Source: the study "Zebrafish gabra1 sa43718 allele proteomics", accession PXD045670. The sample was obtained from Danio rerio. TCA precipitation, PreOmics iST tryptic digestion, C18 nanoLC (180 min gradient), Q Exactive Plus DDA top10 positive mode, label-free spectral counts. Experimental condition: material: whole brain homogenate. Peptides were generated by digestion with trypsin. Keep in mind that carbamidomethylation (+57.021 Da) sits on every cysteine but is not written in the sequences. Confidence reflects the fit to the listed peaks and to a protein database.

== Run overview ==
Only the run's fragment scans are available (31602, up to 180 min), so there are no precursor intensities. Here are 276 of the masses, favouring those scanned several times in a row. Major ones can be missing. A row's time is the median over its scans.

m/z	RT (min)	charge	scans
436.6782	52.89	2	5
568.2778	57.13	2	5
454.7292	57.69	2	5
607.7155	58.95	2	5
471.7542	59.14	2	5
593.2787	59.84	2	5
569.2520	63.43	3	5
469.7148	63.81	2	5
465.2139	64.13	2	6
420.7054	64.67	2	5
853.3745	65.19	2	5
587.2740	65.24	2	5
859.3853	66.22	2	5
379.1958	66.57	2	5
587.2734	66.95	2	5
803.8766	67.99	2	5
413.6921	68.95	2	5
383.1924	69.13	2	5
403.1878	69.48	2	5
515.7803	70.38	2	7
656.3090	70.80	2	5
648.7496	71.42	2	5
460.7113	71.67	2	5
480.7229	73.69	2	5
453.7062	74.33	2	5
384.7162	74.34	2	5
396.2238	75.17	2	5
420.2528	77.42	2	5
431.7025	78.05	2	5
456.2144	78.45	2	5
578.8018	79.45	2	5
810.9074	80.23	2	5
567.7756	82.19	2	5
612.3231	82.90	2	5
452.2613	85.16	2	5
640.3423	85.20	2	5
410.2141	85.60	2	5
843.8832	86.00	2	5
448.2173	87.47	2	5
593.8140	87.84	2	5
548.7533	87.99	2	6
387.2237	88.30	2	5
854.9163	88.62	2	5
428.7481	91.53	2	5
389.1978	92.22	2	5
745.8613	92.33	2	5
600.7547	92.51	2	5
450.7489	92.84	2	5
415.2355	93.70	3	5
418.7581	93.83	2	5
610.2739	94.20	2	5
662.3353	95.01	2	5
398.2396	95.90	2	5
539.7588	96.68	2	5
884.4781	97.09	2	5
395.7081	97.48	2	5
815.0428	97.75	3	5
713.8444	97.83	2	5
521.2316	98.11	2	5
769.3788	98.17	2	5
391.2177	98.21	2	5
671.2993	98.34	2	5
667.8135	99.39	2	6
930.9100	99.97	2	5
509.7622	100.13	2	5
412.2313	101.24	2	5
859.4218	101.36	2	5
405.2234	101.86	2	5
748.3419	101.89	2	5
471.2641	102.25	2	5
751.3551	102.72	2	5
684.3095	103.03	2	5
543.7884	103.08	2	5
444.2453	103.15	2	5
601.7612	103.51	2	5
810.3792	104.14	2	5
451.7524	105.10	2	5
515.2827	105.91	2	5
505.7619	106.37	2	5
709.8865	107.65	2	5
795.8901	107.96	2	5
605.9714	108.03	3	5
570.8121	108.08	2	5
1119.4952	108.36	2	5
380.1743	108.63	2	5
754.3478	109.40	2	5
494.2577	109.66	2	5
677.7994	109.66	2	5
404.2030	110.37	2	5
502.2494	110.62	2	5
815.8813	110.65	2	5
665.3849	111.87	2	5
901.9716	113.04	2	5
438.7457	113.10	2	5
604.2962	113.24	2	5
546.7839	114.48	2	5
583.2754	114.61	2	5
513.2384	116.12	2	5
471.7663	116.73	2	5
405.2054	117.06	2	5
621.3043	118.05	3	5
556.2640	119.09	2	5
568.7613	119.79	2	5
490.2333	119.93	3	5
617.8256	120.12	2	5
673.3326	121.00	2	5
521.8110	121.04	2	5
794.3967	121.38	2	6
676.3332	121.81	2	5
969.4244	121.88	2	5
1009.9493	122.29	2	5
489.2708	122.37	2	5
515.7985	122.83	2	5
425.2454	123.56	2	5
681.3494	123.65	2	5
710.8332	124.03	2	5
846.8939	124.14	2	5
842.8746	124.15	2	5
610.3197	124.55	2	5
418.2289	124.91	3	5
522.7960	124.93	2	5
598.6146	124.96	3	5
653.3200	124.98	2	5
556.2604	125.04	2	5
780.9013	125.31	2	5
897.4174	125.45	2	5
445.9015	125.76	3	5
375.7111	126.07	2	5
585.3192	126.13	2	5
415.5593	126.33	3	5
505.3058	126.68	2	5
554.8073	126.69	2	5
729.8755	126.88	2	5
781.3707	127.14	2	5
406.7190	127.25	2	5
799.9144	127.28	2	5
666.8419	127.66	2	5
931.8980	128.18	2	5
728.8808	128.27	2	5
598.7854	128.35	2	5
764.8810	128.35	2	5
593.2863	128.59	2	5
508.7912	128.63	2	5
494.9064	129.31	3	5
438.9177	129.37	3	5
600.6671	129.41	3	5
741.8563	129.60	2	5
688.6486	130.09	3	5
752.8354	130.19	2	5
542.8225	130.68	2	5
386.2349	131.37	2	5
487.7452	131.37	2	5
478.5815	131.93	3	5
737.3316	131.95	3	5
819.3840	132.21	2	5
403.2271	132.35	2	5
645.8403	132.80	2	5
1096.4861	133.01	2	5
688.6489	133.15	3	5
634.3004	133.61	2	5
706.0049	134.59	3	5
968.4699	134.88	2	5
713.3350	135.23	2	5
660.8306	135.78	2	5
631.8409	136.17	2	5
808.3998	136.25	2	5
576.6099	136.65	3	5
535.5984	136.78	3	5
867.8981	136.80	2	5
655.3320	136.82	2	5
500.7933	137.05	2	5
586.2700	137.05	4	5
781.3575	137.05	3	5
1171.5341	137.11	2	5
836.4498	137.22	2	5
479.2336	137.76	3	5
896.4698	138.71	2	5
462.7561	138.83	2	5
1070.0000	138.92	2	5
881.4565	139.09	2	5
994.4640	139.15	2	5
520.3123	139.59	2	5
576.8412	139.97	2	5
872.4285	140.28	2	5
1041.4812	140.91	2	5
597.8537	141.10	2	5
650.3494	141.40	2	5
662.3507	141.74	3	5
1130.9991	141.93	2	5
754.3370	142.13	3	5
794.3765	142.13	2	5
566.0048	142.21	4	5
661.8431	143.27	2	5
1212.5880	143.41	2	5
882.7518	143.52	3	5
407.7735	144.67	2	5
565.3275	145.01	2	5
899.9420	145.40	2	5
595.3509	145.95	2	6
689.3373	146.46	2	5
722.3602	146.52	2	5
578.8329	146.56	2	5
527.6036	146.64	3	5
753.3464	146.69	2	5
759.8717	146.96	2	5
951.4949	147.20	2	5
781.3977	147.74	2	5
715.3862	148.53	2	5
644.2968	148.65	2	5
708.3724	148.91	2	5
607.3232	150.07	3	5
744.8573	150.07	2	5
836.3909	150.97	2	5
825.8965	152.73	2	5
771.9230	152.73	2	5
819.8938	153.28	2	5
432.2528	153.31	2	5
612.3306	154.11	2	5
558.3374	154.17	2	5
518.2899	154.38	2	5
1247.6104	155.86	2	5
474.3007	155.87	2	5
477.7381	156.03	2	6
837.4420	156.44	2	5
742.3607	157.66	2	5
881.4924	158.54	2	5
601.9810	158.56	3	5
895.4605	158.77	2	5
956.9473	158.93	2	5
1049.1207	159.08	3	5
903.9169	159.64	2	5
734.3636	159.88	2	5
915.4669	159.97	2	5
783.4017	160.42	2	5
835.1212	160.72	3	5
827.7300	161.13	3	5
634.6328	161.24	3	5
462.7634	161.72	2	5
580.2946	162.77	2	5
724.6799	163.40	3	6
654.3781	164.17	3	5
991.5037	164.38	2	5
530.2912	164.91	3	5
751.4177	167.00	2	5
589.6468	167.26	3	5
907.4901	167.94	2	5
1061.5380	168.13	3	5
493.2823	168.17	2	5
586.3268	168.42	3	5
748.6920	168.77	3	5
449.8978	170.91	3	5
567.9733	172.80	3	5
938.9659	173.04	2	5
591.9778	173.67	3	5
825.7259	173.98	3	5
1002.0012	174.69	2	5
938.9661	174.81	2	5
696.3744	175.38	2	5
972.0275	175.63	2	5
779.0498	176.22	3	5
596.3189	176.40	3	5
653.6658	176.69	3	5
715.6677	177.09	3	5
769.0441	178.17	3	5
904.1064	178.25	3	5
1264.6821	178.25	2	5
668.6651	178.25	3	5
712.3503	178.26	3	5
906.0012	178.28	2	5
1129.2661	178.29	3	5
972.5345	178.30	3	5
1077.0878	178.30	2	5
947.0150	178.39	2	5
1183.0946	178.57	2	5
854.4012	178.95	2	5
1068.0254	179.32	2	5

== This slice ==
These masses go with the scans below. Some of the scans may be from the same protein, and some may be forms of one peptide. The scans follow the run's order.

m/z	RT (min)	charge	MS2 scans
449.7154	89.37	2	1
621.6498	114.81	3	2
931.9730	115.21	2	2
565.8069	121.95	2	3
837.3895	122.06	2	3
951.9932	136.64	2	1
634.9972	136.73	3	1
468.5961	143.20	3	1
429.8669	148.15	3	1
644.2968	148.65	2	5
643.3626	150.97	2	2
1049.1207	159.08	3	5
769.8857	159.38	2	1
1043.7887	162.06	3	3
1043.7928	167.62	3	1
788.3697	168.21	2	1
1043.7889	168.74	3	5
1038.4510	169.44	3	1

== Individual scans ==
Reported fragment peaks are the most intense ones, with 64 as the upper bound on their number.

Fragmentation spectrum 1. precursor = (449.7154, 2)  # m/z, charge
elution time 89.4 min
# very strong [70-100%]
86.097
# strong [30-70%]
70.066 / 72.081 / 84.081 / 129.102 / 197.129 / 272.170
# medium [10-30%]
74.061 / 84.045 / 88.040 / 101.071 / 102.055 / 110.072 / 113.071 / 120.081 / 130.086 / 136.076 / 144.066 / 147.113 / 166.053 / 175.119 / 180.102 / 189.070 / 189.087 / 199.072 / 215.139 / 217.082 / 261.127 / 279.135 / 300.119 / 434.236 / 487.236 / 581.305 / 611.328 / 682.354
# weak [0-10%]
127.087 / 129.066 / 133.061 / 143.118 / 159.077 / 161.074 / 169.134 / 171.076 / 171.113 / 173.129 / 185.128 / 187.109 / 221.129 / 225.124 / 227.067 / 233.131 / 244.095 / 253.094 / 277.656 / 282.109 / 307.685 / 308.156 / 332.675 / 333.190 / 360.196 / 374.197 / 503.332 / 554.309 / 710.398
Shortlist: {"DTTFTSAR": "confident"}
Protein: DNA replication licensing factor MCM7 (mcm7, Q7ZVL6)
Annotated peaks: imm. T (74.061), a1 (88.040), imm. F (120.081), y1 (175.119), a2 (189.087), b2-H2O (199.072), b2 (217.082), b3-H2O (300.119), y6-H2O^2 (332.675), y3 (333.190), y4 (434.236), y5 (581.305), y6 (682.354)

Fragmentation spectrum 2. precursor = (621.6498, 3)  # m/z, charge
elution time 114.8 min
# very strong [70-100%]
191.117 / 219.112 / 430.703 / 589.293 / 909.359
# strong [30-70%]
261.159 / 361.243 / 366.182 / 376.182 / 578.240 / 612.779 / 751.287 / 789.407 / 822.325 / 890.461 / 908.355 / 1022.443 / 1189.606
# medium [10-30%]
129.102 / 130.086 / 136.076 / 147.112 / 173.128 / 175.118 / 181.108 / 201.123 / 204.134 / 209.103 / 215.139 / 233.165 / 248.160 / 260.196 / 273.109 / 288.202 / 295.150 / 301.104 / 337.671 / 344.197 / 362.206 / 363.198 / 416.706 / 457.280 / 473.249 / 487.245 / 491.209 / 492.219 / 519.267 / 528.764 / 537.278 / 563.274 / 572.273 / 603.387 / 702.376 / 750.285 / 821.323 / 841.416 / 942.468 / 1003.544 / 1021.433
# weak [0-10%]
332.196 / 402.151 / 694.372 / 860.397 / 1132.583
Shortlist: {"HANLTHGEITSLPESTR": "confident"}
Protein: Prefoldin subunit 1 (pfdn1, Q5D016)
Annotated peaks: y1 (175.118), a2 (181.108), b2 (209.103), y5^2 (295.150), b6^2 (337.671), y3 (363.198), b7^2 (366.182), b8^2 (430.703), b9^2 (487.245), b5-H2O (519.267), b10-H2O^2 (528.764), b5 (537.278), y5 (589.293), y6 (702.376), y7 (789.407), b8 (860.397), y8 (890.461), y9 (1003.544), y10 (1132.583), y11 (1189.606)
Likely interfering peptide: AFLSAGDSDGDGK [z=2] - y1 (147.112), y2 (204.134), b2 (219.112), b3 (332.196), y4 (376.182), y5 (491.209), y6 (578.240), y8 (750.285), y9 (821.323), y10 (908.355)

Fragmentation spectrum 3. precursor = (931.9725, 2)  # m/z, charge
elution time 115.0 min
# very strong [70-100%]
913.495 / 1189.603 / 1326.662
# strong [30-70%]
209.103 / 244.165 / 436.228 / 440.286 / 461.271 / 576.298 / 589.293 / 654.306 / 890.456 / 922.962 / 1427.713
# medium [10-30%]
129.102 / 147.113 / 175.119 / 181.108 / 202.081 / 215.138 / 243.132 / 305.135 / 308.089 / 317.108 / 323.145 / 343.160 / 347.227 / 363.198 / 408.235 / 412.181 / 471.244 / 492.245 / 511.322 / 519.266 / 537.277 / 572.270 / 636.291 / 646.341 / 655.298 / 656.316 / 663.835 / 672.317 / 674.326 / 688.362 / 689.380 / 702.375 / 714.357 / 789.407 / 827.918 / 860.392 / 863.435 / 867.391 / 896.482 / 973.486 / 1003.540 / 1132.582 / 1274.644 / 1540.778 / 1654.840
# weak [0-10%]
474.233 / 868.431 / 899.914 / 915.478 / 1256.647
The same neutral mass as scan 2, at another charge and at about the same time. The peaks in common include scan 2's y3, y5, y6, y7, y8, y9, y10 and y11.
Shortlist: {"HANLTHGEITSLPESTR": "confident"}
Protein: Prefoldin subunit 1 (pfdn1, Q5D016)
Annotated peaks: y1 (175.119), a2 (181.108), b2 (209.103), internal-LT (215.138), internal-EI (243.132), b3-H2O (305.135), b3 (323.145), y3 (363.198), a4 (408.235), b4 (436.228), y4-H2O (474.233), y4 (492.245), b5-H2O (519.266), b5 (537.277), y5-NH3 (572.270), y5 (589.293), y12^2 (663.835), y6 (702.375), y13^2 (714.357), y7 (789.407), y15^2 (827.918), b8 (860.392), y16^2 (863.435), y8 (890.456), p-H2O^2 (922.962), b9 (973.486), y9 (1003.540), y10 (1132.582), y11 (1189.603), b12-H2O (1256.647), b12 (1274.644), y12 (1326.662), y13 (1427.713), y14 (1540.778), y15 (1654.840)

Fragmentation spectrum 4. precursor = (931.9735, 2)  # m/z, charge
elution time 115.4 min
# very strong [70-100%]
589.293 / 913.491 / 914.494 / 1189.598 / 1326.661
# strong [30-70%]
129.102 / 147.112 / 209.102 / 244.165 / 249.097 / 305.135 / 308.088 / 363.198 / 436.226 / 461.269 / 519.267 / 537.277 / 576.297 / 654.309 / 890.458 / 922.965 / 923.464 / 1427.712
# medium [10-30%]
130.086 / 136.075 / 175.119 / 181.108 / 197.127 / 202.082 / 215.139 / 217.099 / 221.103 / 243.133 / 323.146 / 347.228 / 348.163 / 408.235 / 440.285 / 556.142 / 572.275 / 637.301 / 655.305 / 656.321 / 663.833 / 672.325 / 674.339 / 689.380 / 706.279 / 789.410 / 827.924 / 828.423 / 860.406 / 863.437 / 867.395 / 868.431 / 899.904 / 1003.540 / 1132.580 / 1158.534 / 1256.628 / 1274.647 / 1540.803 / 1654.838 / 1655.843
Same precursor as scan 3 and at about the same time. Recurring here: that scan's y11, y12, y12^2, y13, y14, y15, y15^2 and y16^2.
Shortlist: {"HANLTHGEITSLPESTR": "confident"}
Protein: Prefoldin subunit 1 (pfdn1, Q5D016)
Annotated peaks: y1 (175.119), a2 (181.108), internal-LT-H2O (197.127), b2 (209.102), internal-LT (215.139), internal-EI (243.133), b3-H2O (305.135), b3 (323.146), y3 (363.198), a4 (408.235), b4 (436.226), b5-H2O (519.267), b5 (537.277), y5 (589.293), b6-H2O (656.321), y12^2 (663.833), b6 (674.339), y7 (789.410), y15^2 (827.924), y15^2 iso1 (828.423), b8 (860.406), y16^2 (863.437), y8 (890.458), p-H2O^2 (922.965), p-NH3^2 (923.464), y9 (1003.540), y10 (1132.580), y11 (1189.598), b12-H2O (1256.628), b12 (1274.647), y12 (1326.661), y13 (1427.712), y14 (1540.803), y15 (1654.838), y15 iso1 (1655.843)

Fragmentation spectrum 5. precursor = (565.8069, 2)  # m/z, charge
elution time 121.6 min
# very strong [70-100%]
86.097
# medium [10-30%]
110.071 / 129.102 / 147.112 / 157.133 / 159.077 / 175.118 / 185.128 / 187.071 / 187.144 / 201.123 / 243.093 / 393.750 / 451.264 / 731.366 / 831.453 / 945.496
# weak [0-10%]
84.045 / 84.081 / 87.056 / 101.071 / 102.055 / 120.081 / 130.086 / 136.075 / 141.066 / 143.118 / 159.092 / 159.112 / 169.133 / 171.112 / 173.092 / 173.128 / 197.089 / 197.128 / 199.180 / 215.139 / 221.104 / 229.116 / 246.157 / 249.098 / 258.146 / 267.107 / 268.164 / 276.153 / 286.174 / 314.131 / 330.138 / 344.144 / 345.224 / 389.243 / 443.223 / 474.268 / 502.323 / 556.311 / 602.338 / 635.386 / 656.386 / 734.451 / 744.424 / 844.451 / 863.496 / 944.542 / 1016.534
Shortlist: {"GEISNQLLEK": "confident"}
Protein: Prefoldin subunit 1 (pfdn1, Q5D016)
Annotated peaks: imm. E-H2O (84.045), imm. K-NH3 (84.081), imm. L/I (86.097), imm. N (87.056), imm. Q (101.071), imm. E (102.055), y1-H2O (129.102), y1-NH3 (130.086), y1 (147.112), a2 (159.077), b2 (187.071), y2-H2O (258.146), y2 (276.153), internal-SNQ (330.138), y3 (389.243), internal-ISNQ (443.223), y4 (502.323), y6 (744.424), y7 (831.453), y8 (944.542)

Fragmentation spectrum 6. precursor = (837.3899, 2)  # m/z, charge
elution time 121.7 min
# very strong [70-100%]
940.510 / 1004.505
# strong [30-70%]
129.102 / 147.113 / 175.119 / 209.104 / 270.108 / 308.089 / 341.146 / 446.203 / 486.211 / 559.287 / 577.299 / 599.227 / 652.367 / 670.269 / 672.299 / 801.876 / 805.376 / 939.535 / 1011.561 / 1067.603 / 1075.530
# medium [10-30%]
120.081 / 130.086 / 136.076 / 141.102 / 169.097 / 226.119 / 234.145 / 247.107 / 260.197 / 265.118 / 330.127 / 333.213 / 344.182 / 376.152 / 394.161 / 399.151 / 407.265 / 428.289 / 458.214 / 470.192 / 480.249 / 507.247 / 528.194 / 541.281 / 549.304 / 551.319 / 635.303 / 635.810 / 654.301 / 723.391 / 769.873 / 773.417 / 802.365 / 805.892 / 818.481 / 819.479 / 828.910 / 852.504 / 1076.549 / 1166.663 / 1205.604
Shortlist: {"APGDEEAPAENLM(+15.99)VSK": "confident"}
Protein: FXYD domain-containing ion transport regulator (fxyd6, Q7SZ52)
Annotated peaks: y1-H2O (129.102), y1-NH3 (130.086), a2 (141.102), y1 (147.113), b2 (169.097), b3 (226.119), y2 (234.145), internal-PGD (270.108), internal-EEA (330.127), y3 (333.213), b4 (341.146), internal-PGDE (399.151), b5 (470.192), y4 (480.249), internal-PGDEE (528.194), b6 (599.227), b7 (670.269), internal-PAENLM(+15.99) (672.299), y15-CH4SO^2 (769.873), y15^2 (801.876), y9-CH4SO (940.510), y9 (1004.505)

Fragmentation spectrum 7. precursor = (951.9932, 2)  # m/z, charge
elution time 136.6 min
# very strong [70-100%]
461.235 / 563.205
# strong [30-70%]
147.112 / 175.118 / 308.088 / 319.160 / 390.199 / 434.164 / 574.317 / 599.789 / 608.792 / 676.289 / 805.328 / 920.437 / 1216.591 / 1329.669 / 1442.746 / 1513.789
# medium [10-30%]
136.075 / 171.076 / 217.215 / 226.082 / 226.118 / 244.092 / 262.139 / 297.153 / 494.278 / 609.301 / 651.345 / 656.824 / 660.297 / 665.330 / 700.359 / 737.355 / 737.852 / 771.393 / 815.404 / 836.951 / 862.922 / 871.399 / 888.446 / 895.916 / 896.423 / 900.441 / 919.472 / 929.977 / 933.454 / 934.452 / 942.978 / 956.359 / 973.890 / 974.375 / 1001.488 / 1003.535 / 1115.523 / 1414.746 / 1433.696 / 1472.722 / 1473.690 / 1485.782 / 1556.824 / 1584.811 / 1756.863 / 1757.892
Shortlist: {"ARELTEAETNTLLAAGDK": "confident"}
Protein: Parvalbumin (pvalb5, Q804V9)
Annotated peaks: y1 (147.112), internal-AGD (244.092), y2 (262.139), y3 (319.160), y4 (390.199), y5 (461.235), y6 (574.317), b11-H2O^2 (599.789), b11^2 (608.792), b12-NH3^2 (656.824), b12^2 (665.330), b6 (700.359), b7 (771.393), b8 (900.441), p-H2O^2 (942.978), b9 (1001.488), y10 (1003.535), b10 (1115.523), b11 (1216.591), b12 (1329.669), a13 (1414.746), y14 (1433.696), b13 (1442.746), a14 (1485.782), b14 (1513.789), a15 (1556.824), b15 (1584.811), b17 (1756.863)

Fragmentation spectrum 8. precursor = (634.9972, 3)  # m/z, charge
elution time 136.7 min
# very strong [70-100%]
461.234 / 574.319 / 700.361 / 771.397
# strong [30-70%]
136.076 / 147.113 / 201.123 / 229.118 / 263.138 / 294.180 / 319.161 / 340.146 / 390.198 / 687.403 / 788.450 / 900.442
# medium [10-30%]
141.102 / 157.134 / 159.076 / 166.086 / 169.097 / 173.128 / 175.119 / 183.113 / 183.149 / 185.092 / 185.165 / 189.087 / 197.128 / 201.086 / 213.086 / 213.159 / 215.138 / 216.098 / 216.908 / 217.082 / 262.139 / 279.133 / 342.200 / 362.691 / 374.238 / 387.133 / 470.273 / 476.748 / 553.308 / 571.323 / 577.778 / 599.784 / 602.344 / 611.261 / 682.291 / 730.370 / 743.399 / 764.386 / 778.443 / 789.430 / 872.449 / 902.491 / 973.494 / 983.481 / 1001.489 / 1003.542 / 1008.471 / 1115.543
The same neutral mass as scan 7, in a different charge state and at about the same time. The peaks in common include that scan's b9, y1, y2, y3, y4, y5, y6 and y10.
Shortlist: {"ARELTEAETNTLLAAGDK": "confident"}
Protein: Parvalbumin (pvalb5, Q804V9)
Annotated peaks: y1 (147.113), internal-LT-H2O (197.128), internal-EA (201.086), internal-LT (215.138), internal-TN (216.098), y2 (262.139), y3 (319.161), y4 (390.198), y5 (461.234), b4 (470.273), b5-H2O (553.308), b5 (571.323), y6 (574.319), b11-H2O^2 (599.784), y7 (687.403), b6 (700.361), a7 (743.399), b7 (771.397), y8 (788.450), a8 (872.449), b8 (900.442), y9 (902.491), a9 (973.494), b9-H2O (983.481), b9 (1001.489), y10 (1003.542)

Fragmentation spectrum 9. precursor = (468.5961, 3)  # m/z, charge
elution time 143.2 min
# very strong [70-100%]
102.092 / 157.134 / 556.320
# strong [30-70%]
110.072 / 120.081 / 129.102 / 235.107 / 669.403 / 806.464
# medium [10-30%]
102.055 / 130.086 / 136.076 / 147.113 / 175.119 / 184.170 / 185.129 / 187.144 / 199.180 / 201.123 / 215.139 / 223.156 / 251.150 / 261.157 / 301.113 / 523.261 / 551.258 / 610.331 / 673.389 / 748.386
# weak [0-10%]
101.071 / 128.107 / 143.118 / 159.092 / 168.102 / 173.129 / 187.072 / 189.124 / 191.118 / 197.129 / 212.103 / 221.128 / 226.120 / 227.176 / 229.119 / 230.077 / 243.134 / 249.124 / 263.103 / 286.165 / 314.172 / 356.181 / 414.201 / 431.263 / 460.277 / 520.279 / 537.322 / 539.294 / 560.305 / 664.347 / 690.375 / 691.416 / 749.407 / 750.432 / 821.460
Shortlist: {"ALADNLHLPQGVR": "confident"}
Protein: Serine/threonine-protein kinase DCLK2-like (LOC100537554, A0AC58IMY4)
Annotated peaks: imm. Q (101.071), imm. H (110.072), a2 (157.134), y1 (175.119), b2 (185.129), internal-ADN (301.113), internal-LADN (414.201), y8^2 (460.277), y5-NH3 (539.294), y5 (556.320), y11^2 (610.331), y6 (669.403), y7 (806.464)

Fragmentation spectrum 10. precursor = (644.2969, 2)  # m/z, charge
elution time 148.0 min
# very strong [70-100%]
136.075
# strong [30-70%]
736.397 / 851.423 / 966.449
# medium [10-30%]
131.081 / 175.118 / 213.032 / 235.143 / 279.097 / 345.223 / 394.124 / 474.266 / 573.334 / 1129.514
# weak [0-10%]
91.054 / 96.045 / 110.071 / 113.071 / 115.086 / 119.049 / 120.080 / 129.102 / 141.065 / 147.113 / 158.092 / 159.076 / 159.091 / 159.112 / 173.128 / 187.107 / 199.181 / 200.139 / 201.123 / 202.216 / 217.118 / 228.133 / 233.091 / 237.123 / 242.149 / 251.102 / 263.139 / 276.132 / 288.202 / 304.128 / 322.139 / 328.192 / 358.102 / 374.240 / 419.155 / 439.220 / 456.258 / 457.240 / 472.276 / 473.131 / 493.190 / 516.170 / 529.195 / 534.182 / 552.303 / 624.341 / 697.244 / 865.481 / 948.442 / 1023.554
Shortlist: {"GTYDDYVEGLR": "confident"}
Protein: Fast skeletal muscle myosin light polypeptide 3 (mylz3, Q9I8U7)
Annotated peaks: a2 (131.081), imm. Y (136.075), b2-H2O (141.065), y1-NH3 (158.092), b2 (159.076), y1 (175.118), internal-YV-CO (235.143), internal-YD-CO (251.102), internal-YV (263.139), internal-YD (279.097), y2 (288.202), b3-H2O (304.128), b3 (322.139), y3 (345.223), internal-YDD (394.124), b4-H2O (419.155), y4-H2O (456.258), y4-NH3 (457.240), y4 (474.266), internal-DDYV (493.190), b5-H2O (534.182), y5 (573.334), b6-H2O (697.244), y6 (736.397), y7 (851.423), y8-H2O (948.442), y8 (966.449), y9 (1129.514)

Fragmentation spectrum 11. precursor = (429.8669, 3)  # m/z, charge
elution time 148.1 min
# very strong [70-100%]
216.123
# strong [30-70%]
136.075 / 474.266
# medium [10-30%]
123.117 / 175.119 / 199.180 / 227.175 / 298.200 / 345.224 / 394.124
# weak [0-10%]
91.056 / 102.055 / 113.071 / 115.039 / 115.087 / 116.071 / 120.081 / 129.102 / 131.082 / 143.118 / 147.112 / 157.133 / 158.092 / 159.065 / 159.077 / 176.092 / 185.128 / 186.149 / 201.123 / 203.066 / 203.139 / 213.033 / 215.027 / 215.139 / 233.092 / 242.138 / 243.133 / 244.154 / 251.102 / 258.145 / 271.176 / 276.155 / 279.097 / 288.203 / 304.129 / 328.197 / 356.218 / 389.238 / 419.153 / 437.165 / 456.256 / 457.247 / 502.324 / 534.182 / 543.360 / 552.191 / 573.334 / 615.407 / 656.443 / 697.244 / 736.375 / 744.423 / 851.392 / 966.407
The same neutral mass as scan 10, at another charge and at about the same time. The peaks in common include that scan's b2, y1, y2, y3, y4 and y5.
Shortlist: {"GTYDDYVEGLR": "confident"}
Protein: Fast skeletal muscle myosin light polypeptide 3 (mylz3, Q9I8U7)
Annotated peaks: imm. E (102.055), a2 (131.082), imm. Y (136.075), y1-NH3 (158.092), b2 (159.077), y1 (175.119), internal-YD-CO (251.102), y2-NH3 (271.176), internal-YD (279.097), y2 (288.203), b3-H2O (304.129), y3-NH3 (328.197), y3 (345.224), internal-YDD (394.124), b4-H2O (419.153), b4 (437.165), y4-H2O (456.256), y4 (474.266), b5-H2O (534.182), b5 (552.191), y5 (573.334), b6-H2O (697.244)

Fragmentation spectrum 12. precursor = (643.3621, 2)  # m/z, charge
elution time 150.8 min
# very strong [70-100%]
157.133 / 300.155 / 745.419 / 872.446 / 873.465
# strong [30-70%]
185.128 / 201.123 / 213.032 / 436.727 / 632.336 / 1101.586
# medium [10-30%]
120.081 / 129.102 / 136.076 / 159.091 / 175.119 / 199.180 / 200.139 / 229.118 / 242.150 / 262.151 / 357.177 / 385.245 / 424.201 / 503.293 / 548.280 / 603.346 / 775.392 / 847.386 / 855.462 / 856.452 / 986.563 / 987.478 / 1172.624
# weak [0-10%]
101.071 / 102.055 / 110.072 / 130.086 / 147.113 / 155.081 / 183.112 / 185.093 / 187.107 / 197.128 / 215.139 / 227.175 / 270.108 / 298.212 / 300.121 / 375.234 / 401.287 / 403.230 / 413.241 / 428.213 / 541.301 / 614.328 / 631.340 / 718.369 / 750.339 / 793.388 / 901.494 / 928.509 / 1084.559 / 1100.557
Shortlist: {"LADLQIEQLSR": "confident"}
Protein: Prefoldin subunit 1 (pfdn1, Q5D016)
Annotated peaks: imm. Q (101.071), imm. E (102.055), a2 (157.133), y1 (175.119), internal-LS-H2O (183.112), b2 (185.128), internal-LS (201.123), internal-DL (229.118), internal-LQ (242.150), y2 (262.151), b3 (300.155), internal-DLQ (357.177), y3 (375.234), a4 (385.245), b4 (413.241), internal-ADLQ (428.213), y4 (503.293), b5 (541.301), y5-H2O (614.328), y5 (632.336), y6 (745.419), y7-H2O (855.462), y7-NH3 (856.452), y8 (986.563), y9-NH3 (1084.559), y9 (1101.586), y10 (1172.624)

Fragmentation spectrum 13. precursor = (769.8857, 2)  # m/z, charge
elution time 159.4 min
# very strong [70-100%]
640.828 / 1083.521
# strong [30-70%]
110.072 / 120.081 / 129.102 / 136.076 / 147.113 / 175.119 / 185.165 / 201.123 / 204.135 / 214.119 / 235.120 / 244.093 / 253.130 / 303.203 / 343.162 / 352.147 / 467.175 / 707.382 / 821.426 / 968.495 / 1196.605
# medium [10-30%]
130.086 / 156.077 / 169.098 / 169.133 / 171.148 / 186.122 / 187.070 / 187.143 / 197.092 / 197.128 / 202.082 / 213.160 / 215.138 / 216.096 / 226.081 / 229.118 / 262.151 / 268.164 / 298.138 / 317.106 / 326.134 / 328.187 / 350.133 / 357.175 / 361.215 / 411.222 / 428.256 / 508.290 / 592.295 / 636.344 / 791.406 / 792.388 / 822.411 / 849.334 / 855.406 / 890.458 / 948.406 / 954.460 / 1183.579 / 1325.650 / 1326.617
Shortlist: {"VNELDFNAQFVSR": "confident"}
Protein: Multifunctional methyltransferase subunit TRM112-like protein (trmt112, Q503F3)
Annotated peaks: imm. F (120.081), y1 (175.119), a2 (186.122), b2-NH3 (197.092), b2 (214.119), y2 (262.151), b3-NH3 (326.134), b3 (343.162), internal-NEL (357.175), y3 (361.215), y4 (508.290), y5 (636.344), y6 (707.382), y7 (821.426), y8 (968.495), y9 (1083.521), y10 (1196.605), y11 (1325.650)

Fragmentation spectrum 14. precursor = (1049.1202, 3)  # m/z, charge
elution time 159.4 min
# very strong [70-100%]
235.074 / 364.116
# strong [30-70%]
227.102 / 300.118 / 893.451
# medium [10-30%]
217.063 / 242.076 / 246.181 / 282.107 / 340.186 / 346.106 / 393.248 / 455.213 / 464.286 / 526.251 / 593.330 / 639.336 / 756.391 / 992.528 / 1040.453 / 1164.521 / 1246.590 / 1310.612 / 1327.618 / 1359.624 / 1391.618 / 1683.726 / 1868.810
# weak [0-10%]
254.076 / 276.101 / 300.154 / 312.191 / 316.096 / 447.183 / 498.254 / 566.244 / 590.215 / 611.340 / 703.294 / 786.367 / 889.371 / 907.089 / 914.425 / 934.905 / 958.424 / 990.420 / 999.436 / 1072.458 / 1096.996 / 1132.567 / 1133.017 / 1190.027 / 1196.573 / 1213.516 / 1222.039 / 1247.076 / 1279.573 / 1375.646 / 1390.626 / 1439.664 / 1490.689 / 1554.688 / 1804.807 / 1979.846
Shortlist: {"M(+15.99)SEPEIDALM(+31.99)QGQEDENGMVHYEAFVK": "possible", "M(+15.99)SEPEIDALMQGQEDENGM(+31.99)VHYEAFVK": "possible"}
Protein: Fast skeletal muscle myosin light polypeptide 3 (mylz3, Q9I8U7)
Annotated peaks for the leading candidate: b2-H2O (217.063), internal-EP (227.102), b2 (235.074), y2 (246.181), b3-CH4SO (300.118), internal-IDA (300.154), internal-PEI (340.186), b3-H2O (346.106), b3 (364.116), y3 (393.248), internal-PEID (455.213), y4 (464.286), internal-PEIDA (526.251), b5 (590.215), y5 (593.330), internal-PEIDAL (639.336), b6 (703.294), y6 (756.391), b8 (889.371), y7 (893.451), y8 (992.528), y18^2 (1072.458), y20^2 (1164.521), y21-NH3^2 (1213.516), y21^2 (1222.039), y24^2 (1391.618)

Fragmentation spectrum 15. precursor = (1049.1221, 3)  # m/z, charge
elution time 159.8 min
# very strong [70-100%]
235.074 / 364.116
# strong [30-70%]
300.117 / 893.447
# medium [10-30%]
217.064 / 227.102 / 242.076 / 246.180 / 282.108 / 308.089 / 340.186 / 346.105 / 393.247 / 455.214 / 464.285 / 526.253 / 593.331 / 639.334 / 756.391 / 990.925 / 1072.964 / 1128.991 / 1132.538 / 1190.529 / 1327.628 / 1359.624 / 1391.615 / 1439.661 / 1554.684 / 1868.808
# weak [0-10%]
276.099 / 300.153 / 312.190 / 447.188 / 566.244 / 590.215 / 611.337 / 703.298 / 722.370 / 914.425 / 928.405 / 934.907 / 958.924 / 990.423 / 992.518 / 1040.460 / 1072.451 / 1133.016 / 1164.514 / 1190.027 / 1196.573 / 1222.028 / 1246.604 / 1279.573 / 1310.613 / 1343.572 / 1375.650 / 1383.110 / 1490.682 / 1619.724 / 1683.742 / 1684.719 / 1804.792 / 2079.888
Shortlist: {"M(+15.99)SEPEIDALM(+31.99)QGQEDENGMVHYEAFVK": "possible", "M(+15.99)SEPEIDALMQGQEDENGM(+31.99)VHYEAFVK": "unlikely"}
Protein: Fast skeletal muscle myosin light polypeptide 3 (mylz3, Q9I8U7)
Annotated peaks for the leading candidate: b2-H2O (217.064), internal-EP (227.102), b2 (235.074), y2 (246.180), b3-CH4SO (300.117), internal-IDA (300.153), internal-PEI (340.186), b3-H2O (346.105), b3 (364.116), y3 (393.247), internal-PEID (455.214), y4 (464.285), internal-PEIDA (526.253), b5 (590.215), y5 (593.331), internal-PEIDAL (639.334), b6 (703.298), y6 (756.391), y7 (893.447), y8 (992.518), y18^2 (1072.451), y19^2 (1128.991), y20^2 (1164.514), y21^2 (1222.028), y24-NH3^2 (1383.110), y24^2 (1391.615)

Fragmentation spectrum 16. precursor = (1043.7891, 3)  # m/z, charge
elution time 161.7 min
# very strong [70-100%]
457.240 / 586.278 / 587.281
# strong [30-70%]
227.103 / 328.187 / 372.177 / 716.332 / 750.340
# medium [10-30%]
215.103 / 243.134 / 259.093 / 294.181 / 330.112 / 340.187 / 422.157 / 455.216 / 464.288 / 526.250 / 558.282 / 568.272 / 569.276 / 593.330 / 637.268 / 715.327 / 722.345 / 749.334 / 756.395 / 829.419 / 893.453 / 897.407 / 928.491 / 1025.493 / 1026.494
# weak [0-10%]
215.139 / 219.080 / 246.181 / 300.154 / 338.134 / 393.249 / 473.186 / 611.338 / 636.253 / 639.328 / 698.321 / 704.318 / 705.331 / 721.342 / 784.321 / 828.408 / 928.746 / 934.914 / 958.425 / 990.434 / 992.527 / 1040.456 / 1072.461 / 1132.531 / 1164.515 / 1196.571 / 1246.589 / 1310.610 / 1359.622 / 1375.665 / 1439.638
Shortlist: {"MSEPEIDALM(+15.99)QGQEDENGM(+15.99)VHYEAFVK": "confident"}
Protein: Fast skeletal muscle myosin light polypeptide 3 (mylz3, Q9I8U7)
Annotated peaks: b2 (219.080), y2 (246.181), b3-H2O (330.112), y3 (393.249), y4 (464.288), y5 (593.330), y6 (756.395), b7-H2O (784.321), y7 (893.453), y15-H2O^2 (897.407), y16^2 (934.914), y17-NH3^2 (990.434), y8 (992.527), y18-CH4SO^2 (1040.456), y18^2 (1072.461), y20^2 (1164.515), y10 (1196.571), y11 (1310.610), y12-CH4SO (1375.665)

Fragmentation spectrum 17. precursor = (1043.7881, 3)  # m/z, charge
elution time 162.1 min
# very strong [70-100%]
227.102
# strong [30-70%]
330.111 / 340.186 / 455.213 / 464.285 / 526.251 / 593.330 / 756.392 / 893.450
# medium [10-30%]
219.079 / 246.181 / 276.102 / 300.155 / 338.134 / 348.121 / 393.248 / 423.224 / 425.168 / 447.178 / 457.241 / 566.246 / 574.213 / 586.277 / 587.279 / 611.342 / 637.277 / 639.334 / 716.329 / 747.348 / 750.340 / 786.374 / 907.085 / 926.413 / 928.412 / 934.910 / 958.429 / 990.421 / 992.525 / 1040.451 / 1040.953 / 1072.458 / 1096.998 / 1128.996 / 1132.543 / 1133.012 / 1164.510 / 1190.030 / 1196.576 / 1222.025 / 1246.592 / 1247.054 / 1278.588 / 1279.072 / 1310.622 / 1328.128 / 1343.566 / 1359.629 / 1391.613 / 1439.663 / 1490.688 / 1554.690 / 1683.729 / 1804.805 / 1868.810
Same precursor as scan 16 and at about the same time. Recurring here: that scan's y6, y7, y8, y10, y11, y16^2, y18^2 and y20^2.
Shortlist: {"MSEPEIDALM(+15.99)QGQEDENGM(+15.99)VHYEAFVK": "confident"}
Protein: Fast skeletal muscle myosin light polypeptide 3 (mylz3, Q9I8U7)
Annotated peaks: b2 (219.079), internal-EP (227.102), y2 (246.181), internal-M(+15.99)Q (276.102), internal-IDA (300.155), b3-H2O (330.111), internal-PEI (340.186), b3 (348.121), y3 (393.248), internal-PEID (455.213), y4 (464.285), internal-PEIDA (526.251), b5 (574.213), y5 (593.330), internal-PEIDAL (639.334), y6 (756.392), y7 (893.450), y16^2 (934.910), y17-NH3^2 (990.421), y8 (992.525), y18-CH4SO^2 (1040.451), y18-CH4SO^2 iso1 (1040.953), y18^2 (1072.458), y19-CH4SO^2 (1096.998), y19^2 (1128.996), y20^2 (1164.510), y21-CH4SO^2 (1190.030), y10 (1196.576), y21^2 (1222.025), y11 (1310.622), y24^2 (1391.613), y12 (1439.663), y13-CH4SO (1490.688), y13 (1554.690), y14 (1683.729), y16-CH4SO (1804.805), y16 (1868.810)

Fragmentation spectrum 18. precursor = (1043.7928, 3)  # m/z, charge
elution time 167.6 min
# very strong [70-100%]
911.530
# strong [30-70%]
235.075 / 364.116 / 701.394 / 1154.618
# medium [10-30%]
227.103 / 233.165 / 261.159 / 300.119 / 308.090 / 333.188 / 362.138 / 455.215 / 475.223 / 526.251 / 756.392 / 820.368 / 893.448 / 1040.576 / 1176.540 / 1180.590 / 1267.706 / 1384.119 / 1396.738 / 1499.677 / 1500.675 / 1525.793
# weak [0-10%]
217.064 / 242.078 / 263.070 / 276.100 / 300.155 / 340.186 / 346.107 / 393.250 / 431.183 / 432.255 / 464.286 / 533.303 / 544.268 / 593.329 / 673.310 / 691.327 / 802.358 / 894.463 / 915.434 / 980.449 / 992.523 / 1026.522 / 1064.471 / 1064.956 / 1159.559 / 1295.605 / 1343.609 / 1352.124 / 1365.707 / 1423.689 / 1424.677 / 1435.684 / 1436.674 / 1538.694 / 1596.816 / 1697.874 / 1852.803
Same precursor as scan 16, but 6 min later. A modification may sit on another residue here, which would move the fragments between the two sites. The peaks in common include scan 16's y3, y4, y5, y6, y7 and y8.
Shortlist: {"M(+15.99)SEPEIDALM(+15.99)QGQEDENGMVHYEAFVK": "confident"}
Protein: Fast skeletal muscle myosin light polypeptide 3 (mylz3, Q9I8U7)
Annotated peaks: b2-H2O (217.064), b2 (235.075), b3-CH4SO (300.119), internal-IDA (300.155), internal-PEI (340.186), b3-H2O (346.107), b3 (364.116), y3 (393.250), internal-PEID (455.215), y4 (464.286), internal-PEIDA (526.251), y5 (593.329), y6 (756.392), y7 (893.448), y8 (992.523), y18^2 (1064.471), y10 (1180.590), y13 (1538.694), y16 (1852.803)
Likely interfering peptide: IFETAEELNEPLPATVTGR [z=2] - b2 (261.159), y3 (333.188), y4 (432.255), y5 (533.303), b6 (691.327), y7 (701.394), b7 (820.368), y9 (911.530), y10 (1040.576), y11 (1154.618), b10 (1176.540), y12 (1267.706), y13 (1396.738), y14 (1525.793), y15 (1596.816), y16 (1697.874)

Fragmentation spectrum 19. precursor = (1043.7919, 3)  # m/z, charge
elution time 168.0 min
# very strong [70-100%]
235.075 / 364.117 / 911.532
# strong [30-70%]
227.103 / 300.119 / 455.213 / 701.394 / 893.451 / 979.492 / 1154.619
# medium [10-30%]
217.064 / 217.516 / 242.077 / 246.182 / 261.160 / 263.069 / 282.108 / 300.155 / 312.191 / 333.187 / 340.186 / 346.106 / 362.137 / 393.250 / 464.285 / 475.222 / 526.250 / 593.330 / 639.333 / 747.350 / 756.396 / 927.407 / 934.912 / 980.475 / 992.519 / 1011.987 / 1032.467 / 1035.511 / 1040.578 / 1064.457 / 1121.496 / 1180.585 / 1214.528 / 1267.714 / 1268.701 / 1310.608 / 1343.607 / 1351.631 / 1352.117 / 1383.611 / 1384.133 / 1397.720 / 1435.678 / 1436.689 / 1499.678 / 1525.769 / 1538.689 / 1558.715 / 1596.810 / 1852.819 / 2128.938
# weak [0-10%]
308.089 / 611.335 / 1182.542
The same precursor as scan 18 and at about the same time. Shared peaks include scan 18's y5, y6, y7, y8, y10, y13, y16 and y18^2.
Shortlist: {"M(+15.99)SEPEIDALM(+15.99)QGQEDENGMVHYEAFVK": "probable"}
Protein: Fast skeletal muscle myosin light polypeptide 3 (mylz3, Q9I8U7)
Annotated peaks: b2-H2O (217.064), b2 (235.075), y2 (246.182), b3-CH4SO (300.119), internal-IDA (300.155), internal-PEI (340.186), b3-H2O (346.106), b3 (364.117), y3 (393.250), internal-PEID (455.213), y4 (464.285), internal-PEIDA (526.250), y5 (593.330), internal-PEIDAL (639.333), y6 (756.396), y7 (893.451), y8 (992.519), y18^2 (1064.457), y10 (1180.585), y24-CH4SO^2 (1351.631), y24^2 (1383.611), y13 (1538.689), y16 (1852.819)

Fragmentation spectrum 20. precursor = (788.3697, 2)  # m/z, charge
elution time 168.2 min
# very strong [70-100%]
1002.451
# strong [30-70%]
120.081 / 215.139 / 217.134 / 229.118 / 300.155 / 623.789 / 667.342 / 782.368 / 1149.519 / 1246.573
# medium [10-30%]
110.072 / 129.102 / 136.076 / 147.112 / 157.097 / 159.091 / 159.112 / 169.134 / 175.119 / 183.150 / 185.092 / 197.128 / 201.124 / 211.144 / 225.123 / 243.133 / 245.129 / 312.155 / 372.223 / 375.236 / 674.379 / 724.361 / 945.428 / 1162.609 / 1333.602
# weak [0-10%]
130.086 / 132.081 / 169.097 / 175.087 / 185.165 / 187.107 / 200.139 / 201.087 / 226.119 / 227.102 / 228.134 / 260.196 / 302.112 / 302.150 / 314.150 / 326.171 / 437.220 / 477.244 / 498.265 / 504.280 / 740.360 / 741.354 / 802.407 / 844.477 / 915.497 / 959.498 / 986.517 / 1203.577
Shortlist: {"ELSPFGYDYESLR": "confident"}
Protein: FXYD domain-containing ion transport regulator (fxyd6, Q7SZ52)
Annotated peaks: imm. F (120.081), imm. Y (136.076), internal-SP-CO (157.097), y1 (175.119), internal-SP (185.092), internal-LS (201.124), a2 (215.139), internal-PF-CO (217.134), b2-H2O (225.123), b2 (243.133), internal-PF (245.129), internal-PFG (302.150), b3-H2O (312.155), y3 (375.236), y4 (504.280), y10^2 (623.789), y5 (667.342), y6 (782.368), y7 (945.428), y8 (1002.451), y9 (1149.519), y10 (1246.573), y11 (1333.602)

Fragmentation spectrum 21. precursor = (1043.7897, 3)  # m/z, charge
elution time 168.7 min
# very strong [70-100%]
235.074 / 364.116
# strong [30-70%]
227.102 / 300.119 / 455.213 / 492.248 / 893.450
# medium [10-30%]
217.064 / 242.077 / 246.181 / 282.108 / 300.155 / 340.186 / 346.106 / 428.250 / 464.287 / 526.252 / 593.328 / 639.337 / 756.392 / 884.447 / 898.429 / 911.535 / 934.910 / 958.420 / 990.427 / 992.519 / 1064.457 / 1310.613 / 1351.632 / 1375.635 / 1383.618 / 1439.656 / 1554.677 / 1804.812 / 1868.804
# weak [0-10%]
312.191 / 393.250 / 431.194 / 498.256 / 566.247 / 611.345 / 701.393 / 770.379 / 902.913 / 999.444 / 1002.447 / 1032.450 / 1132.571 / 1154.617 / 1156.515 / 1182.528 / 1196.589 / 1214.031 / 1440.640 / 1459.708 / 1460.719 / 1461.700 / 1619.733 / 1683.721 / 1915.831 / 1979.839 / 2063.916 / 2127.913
Same precursor as scan 16, but 7 min later. A modification may sit on another residue here, which would move the fragments between the two sites. Recurring here: that scan's y4, y5, y6, y7, y8, y10, y11 and y16^2.
Shortlist: {"M(+15.99)SEPEIDALMQGQEDENGM(+15.99)VHYEAFVK": "confident"}
Protein: Fast skeletal muscle myosin light polypeptide 3 (mylz3, Q9I8U7)
Annotated peaks: b2-H2O (217.064), internal-EP (227.102), b2 (235.074), y2 (246.181), b3-CH4SO (300.119), internal-IDA (300.155), internal-PEI (340.186), b3-H2O (346.106), b3 (364.116), y3 (393.250), internal-DALM (431.194), internal-PEID (455.213), y4 (464.287), internal-PEIDA (526.252), y5 (593.328), internal-PEIDAL (639.337), y6 (756.392), y7 (893.450), y16-CH4SO^2 (902.913), y16^2 (934.910), y17-NH3^2 (990.427), y8 (992.519), b9 (1002.447), y18^2 (1064.457), y10-CH4SO (1132.571), y20^2 (1156.515), y10 (1196.589), y21^2 (1214.031), y11 (1310.613), y24^2 (1383.618), y12 (1439.656), y13 (1554.677), y14-CH4SO (1619.733), y14 (1683.721), y16-CH4SO (1804.812), y16 (1868.804), y17-NH3 (1979.839), y18-CH4SO (2063.916), y18 (2127.913)

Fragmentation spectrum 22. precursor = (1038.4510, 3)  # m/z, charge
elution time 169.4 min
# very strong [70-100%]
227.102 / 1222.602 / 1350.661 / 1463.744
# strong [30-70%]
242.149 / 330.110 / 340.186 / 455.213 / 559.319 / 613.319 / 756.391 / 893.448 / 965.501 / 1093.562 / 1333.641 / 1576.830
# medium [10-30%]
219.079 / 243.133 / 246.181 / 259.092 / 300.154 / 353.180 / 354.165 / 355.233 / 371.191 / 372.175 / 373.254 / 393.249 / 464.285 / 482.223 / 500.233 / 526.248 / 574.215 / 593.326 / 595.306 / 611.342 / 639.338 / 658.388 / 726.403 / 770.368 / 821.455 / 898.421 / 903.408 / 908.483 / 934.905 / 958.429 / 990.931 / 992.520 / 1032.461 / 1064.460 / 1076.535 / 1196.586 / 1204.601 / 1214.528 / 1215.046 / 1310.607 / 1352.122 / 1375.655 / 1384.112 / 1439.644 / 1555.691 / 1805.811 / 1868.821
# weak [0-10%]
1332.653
Compared with scan 17, this peptide measures about 16.01 Da lighter. Recurring here: that scan's y5, y6, y7, y8, y11, y12, y16 and y16^2. Shifted by that mass, divided by the ion's charge: scan 17's y18^2 to 1064.460.
Shortlist: {"MSEPEIDALMQGQEDENGM(+15.99)VHYEAFVK": "probable"}
Protein: Fast skeletal muscle myosin light polypeptide 3 (mylz3, Q9I8U7)
Annotated peaks: b2 (219.079), y2 (246.181), b3-H2O (330.110), y3 (393.249), y4 (464.285), b5 (574.215), y5 (593.326), y6 (756.391), y7 (893.448), y16^2 (934.905), y8 (992.520), y18-CH4SO^2 (1032.461), y18^2 (1064.460), y11 (1310.607), y12-CH4SO (1375.655), y12 (1439.644), y16 (1868.821)
Likely interfering peptide: EELQLLQEQGSYVGEVVR [z=2] - b2 (259.092), b3 (372.175), y3 (373.254), b4 (500.233), y5 (559.319), b5 (613.319), y6 (658.388), b6 (726.403), y8 (908.483), y9 (965.501), y10 (1093.562), y11 (1222.602), y12 (1350.661), y13 (1463.744), y14 (1576.830)

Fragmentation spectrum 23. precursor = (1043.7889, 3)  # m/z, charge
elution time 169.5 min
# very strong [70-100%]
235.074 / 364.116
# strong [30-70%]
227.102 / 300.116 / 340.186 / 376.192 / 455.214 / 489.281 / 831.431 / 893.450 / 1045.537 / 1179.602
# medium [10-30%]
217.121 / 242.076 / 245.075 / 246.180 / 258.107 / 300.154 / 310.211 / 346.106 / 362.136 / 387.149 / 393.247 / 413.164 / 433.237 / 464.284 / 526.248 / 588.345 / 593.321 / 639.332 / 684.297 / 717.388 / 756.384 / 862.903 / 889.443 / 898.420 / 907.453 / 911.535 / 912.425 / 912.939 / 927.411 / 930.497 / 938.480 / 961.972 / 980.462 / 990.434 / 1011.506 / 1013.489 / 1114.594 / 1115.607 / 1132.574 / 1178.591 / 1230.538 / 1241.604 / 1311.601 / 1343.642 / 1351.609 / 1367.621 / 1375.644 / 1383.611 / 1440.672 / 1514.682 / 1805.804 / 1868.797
Same precursor as scan 16, but 8 min later. A modification may sit on another residue here, which would move the fragments between the two sites. The peaks in common include scan 16's y2, y3, y4, y5, y6 and y7.
Shortlist: {"M(+15.99)SEPEIDALMQGQEDENGM(+15.99)VHYEAFVK": "likely", "M(+15.99)SEPEIDALM(+15.99)QGQEDENGMVHYEAFVK": "unlikely"}
Protein: Fast skeletal muscle myosin light polypeptide 3 (mylz3, Q9I8U7)
Annotated peaks for the leading candidate: b2 (235.074), y2 (246.180), b3-CH4SO (300.116), internal-IDA (300.154), internal-PEI (340.186), b3-H2O (346.106), b3 (364.116), y3 (393.247), internal-PEID (455.214), y4 (464.284), internal-PEIDA (526.248), y5 (593.321), internal-PEIDAL (639.332), y6 (756.384), y7 (893.450), y17-NH3^2 (990.434), y10-CH4SO (1132.574), y24-CH4SO^2 (1351.609), y24^2 (1383.611), y16 (1868.797)

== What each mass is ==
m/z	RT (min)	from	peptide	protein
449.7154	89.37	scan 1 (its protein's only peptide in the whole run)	DTTFTSAR	mcm7 (rests on one peptide)
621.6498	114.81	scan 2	HANLTHGEITSLPESTR	pfdn1
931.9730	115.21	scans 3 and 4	HANLTHGEITSLPESTR	pfdn1
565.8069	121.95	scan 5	GEISNQLLEK	pfdn1
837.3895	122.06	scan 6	APGDEEAPAENLM(+15.99)VSK	fxyd6
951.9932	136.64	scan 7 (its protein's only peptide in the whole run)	ARELTEAETNTLLAAGDK	pvalb5 (rests on one peptide)
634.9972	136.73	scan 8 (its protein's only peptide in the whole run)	ARELTEAETNTLLAAGDK	pvalb5 (rests on one peptide)
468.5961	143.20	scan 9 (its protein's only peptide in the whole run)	ALADNLHLPQGVR	Serine/threonine-protein kinase DCLK2-like (A0AC58IMY4) (rests on one peptide)
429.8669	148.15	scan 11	GTYDDYVEGLR	mylz3
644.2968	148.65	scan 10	GTYDDYVEGLR	mylz3
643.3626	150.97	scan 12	LADLQIEQLSR	pfdn1
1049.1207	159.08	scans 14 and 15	M(+15.99)SEPEIDALM(+31.99)QGQEDENGMVHYEAFVK (site uncertain)	mylz3
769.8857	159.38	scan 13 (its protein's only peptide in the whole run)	VNELDFNAQFVSR	trmt112 (rests on one peptide)
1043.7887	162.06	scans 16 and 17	MSEPEIDALM(+15.99)QGQEDENGM(+15.99)VHYEAFVK	mylz3
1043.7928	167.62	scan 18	M(+15.99)SEPEIDALM(+15.99)QGQEDENGMVHYEAFVK	mylz3
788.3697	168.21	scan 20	ELSPFGYDYESLR	fxyd6
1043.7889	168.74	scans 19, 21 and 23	M(+15.99)SEPEIDALMQGQEDENGM(+15.99)VHYEAFVK	mylz3
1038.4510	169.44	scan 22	MSEPEIDALMQGQEDENGM(+15.99)VHYEAFVK	mylz3

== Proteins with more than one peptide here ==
- Scans 2, 3, 4, 5 and 12: 3 peptides of Prefoldin subunit 1 (pfdn1, Q5D016). These scans cover residues 29-39, 43-59 and 74-83 of its 122 residues.
- Scans 6 and 20: 2 peptides of FXYD domain-containing ion transport regulator (fxyd6, Q7SZ52). These scans cover residues 30-42 and 75-90 of its 99 residues.
- Scans 10, 11, 14, 15, 16, 17, 18, 19, 21, 22 and 23: 2 peptides of Fast skeletal muscle myosin light polypeptide 3 (mylz3, Q9I8U7). These scans cover residues 84-94 and 120-146 of its 151 residues.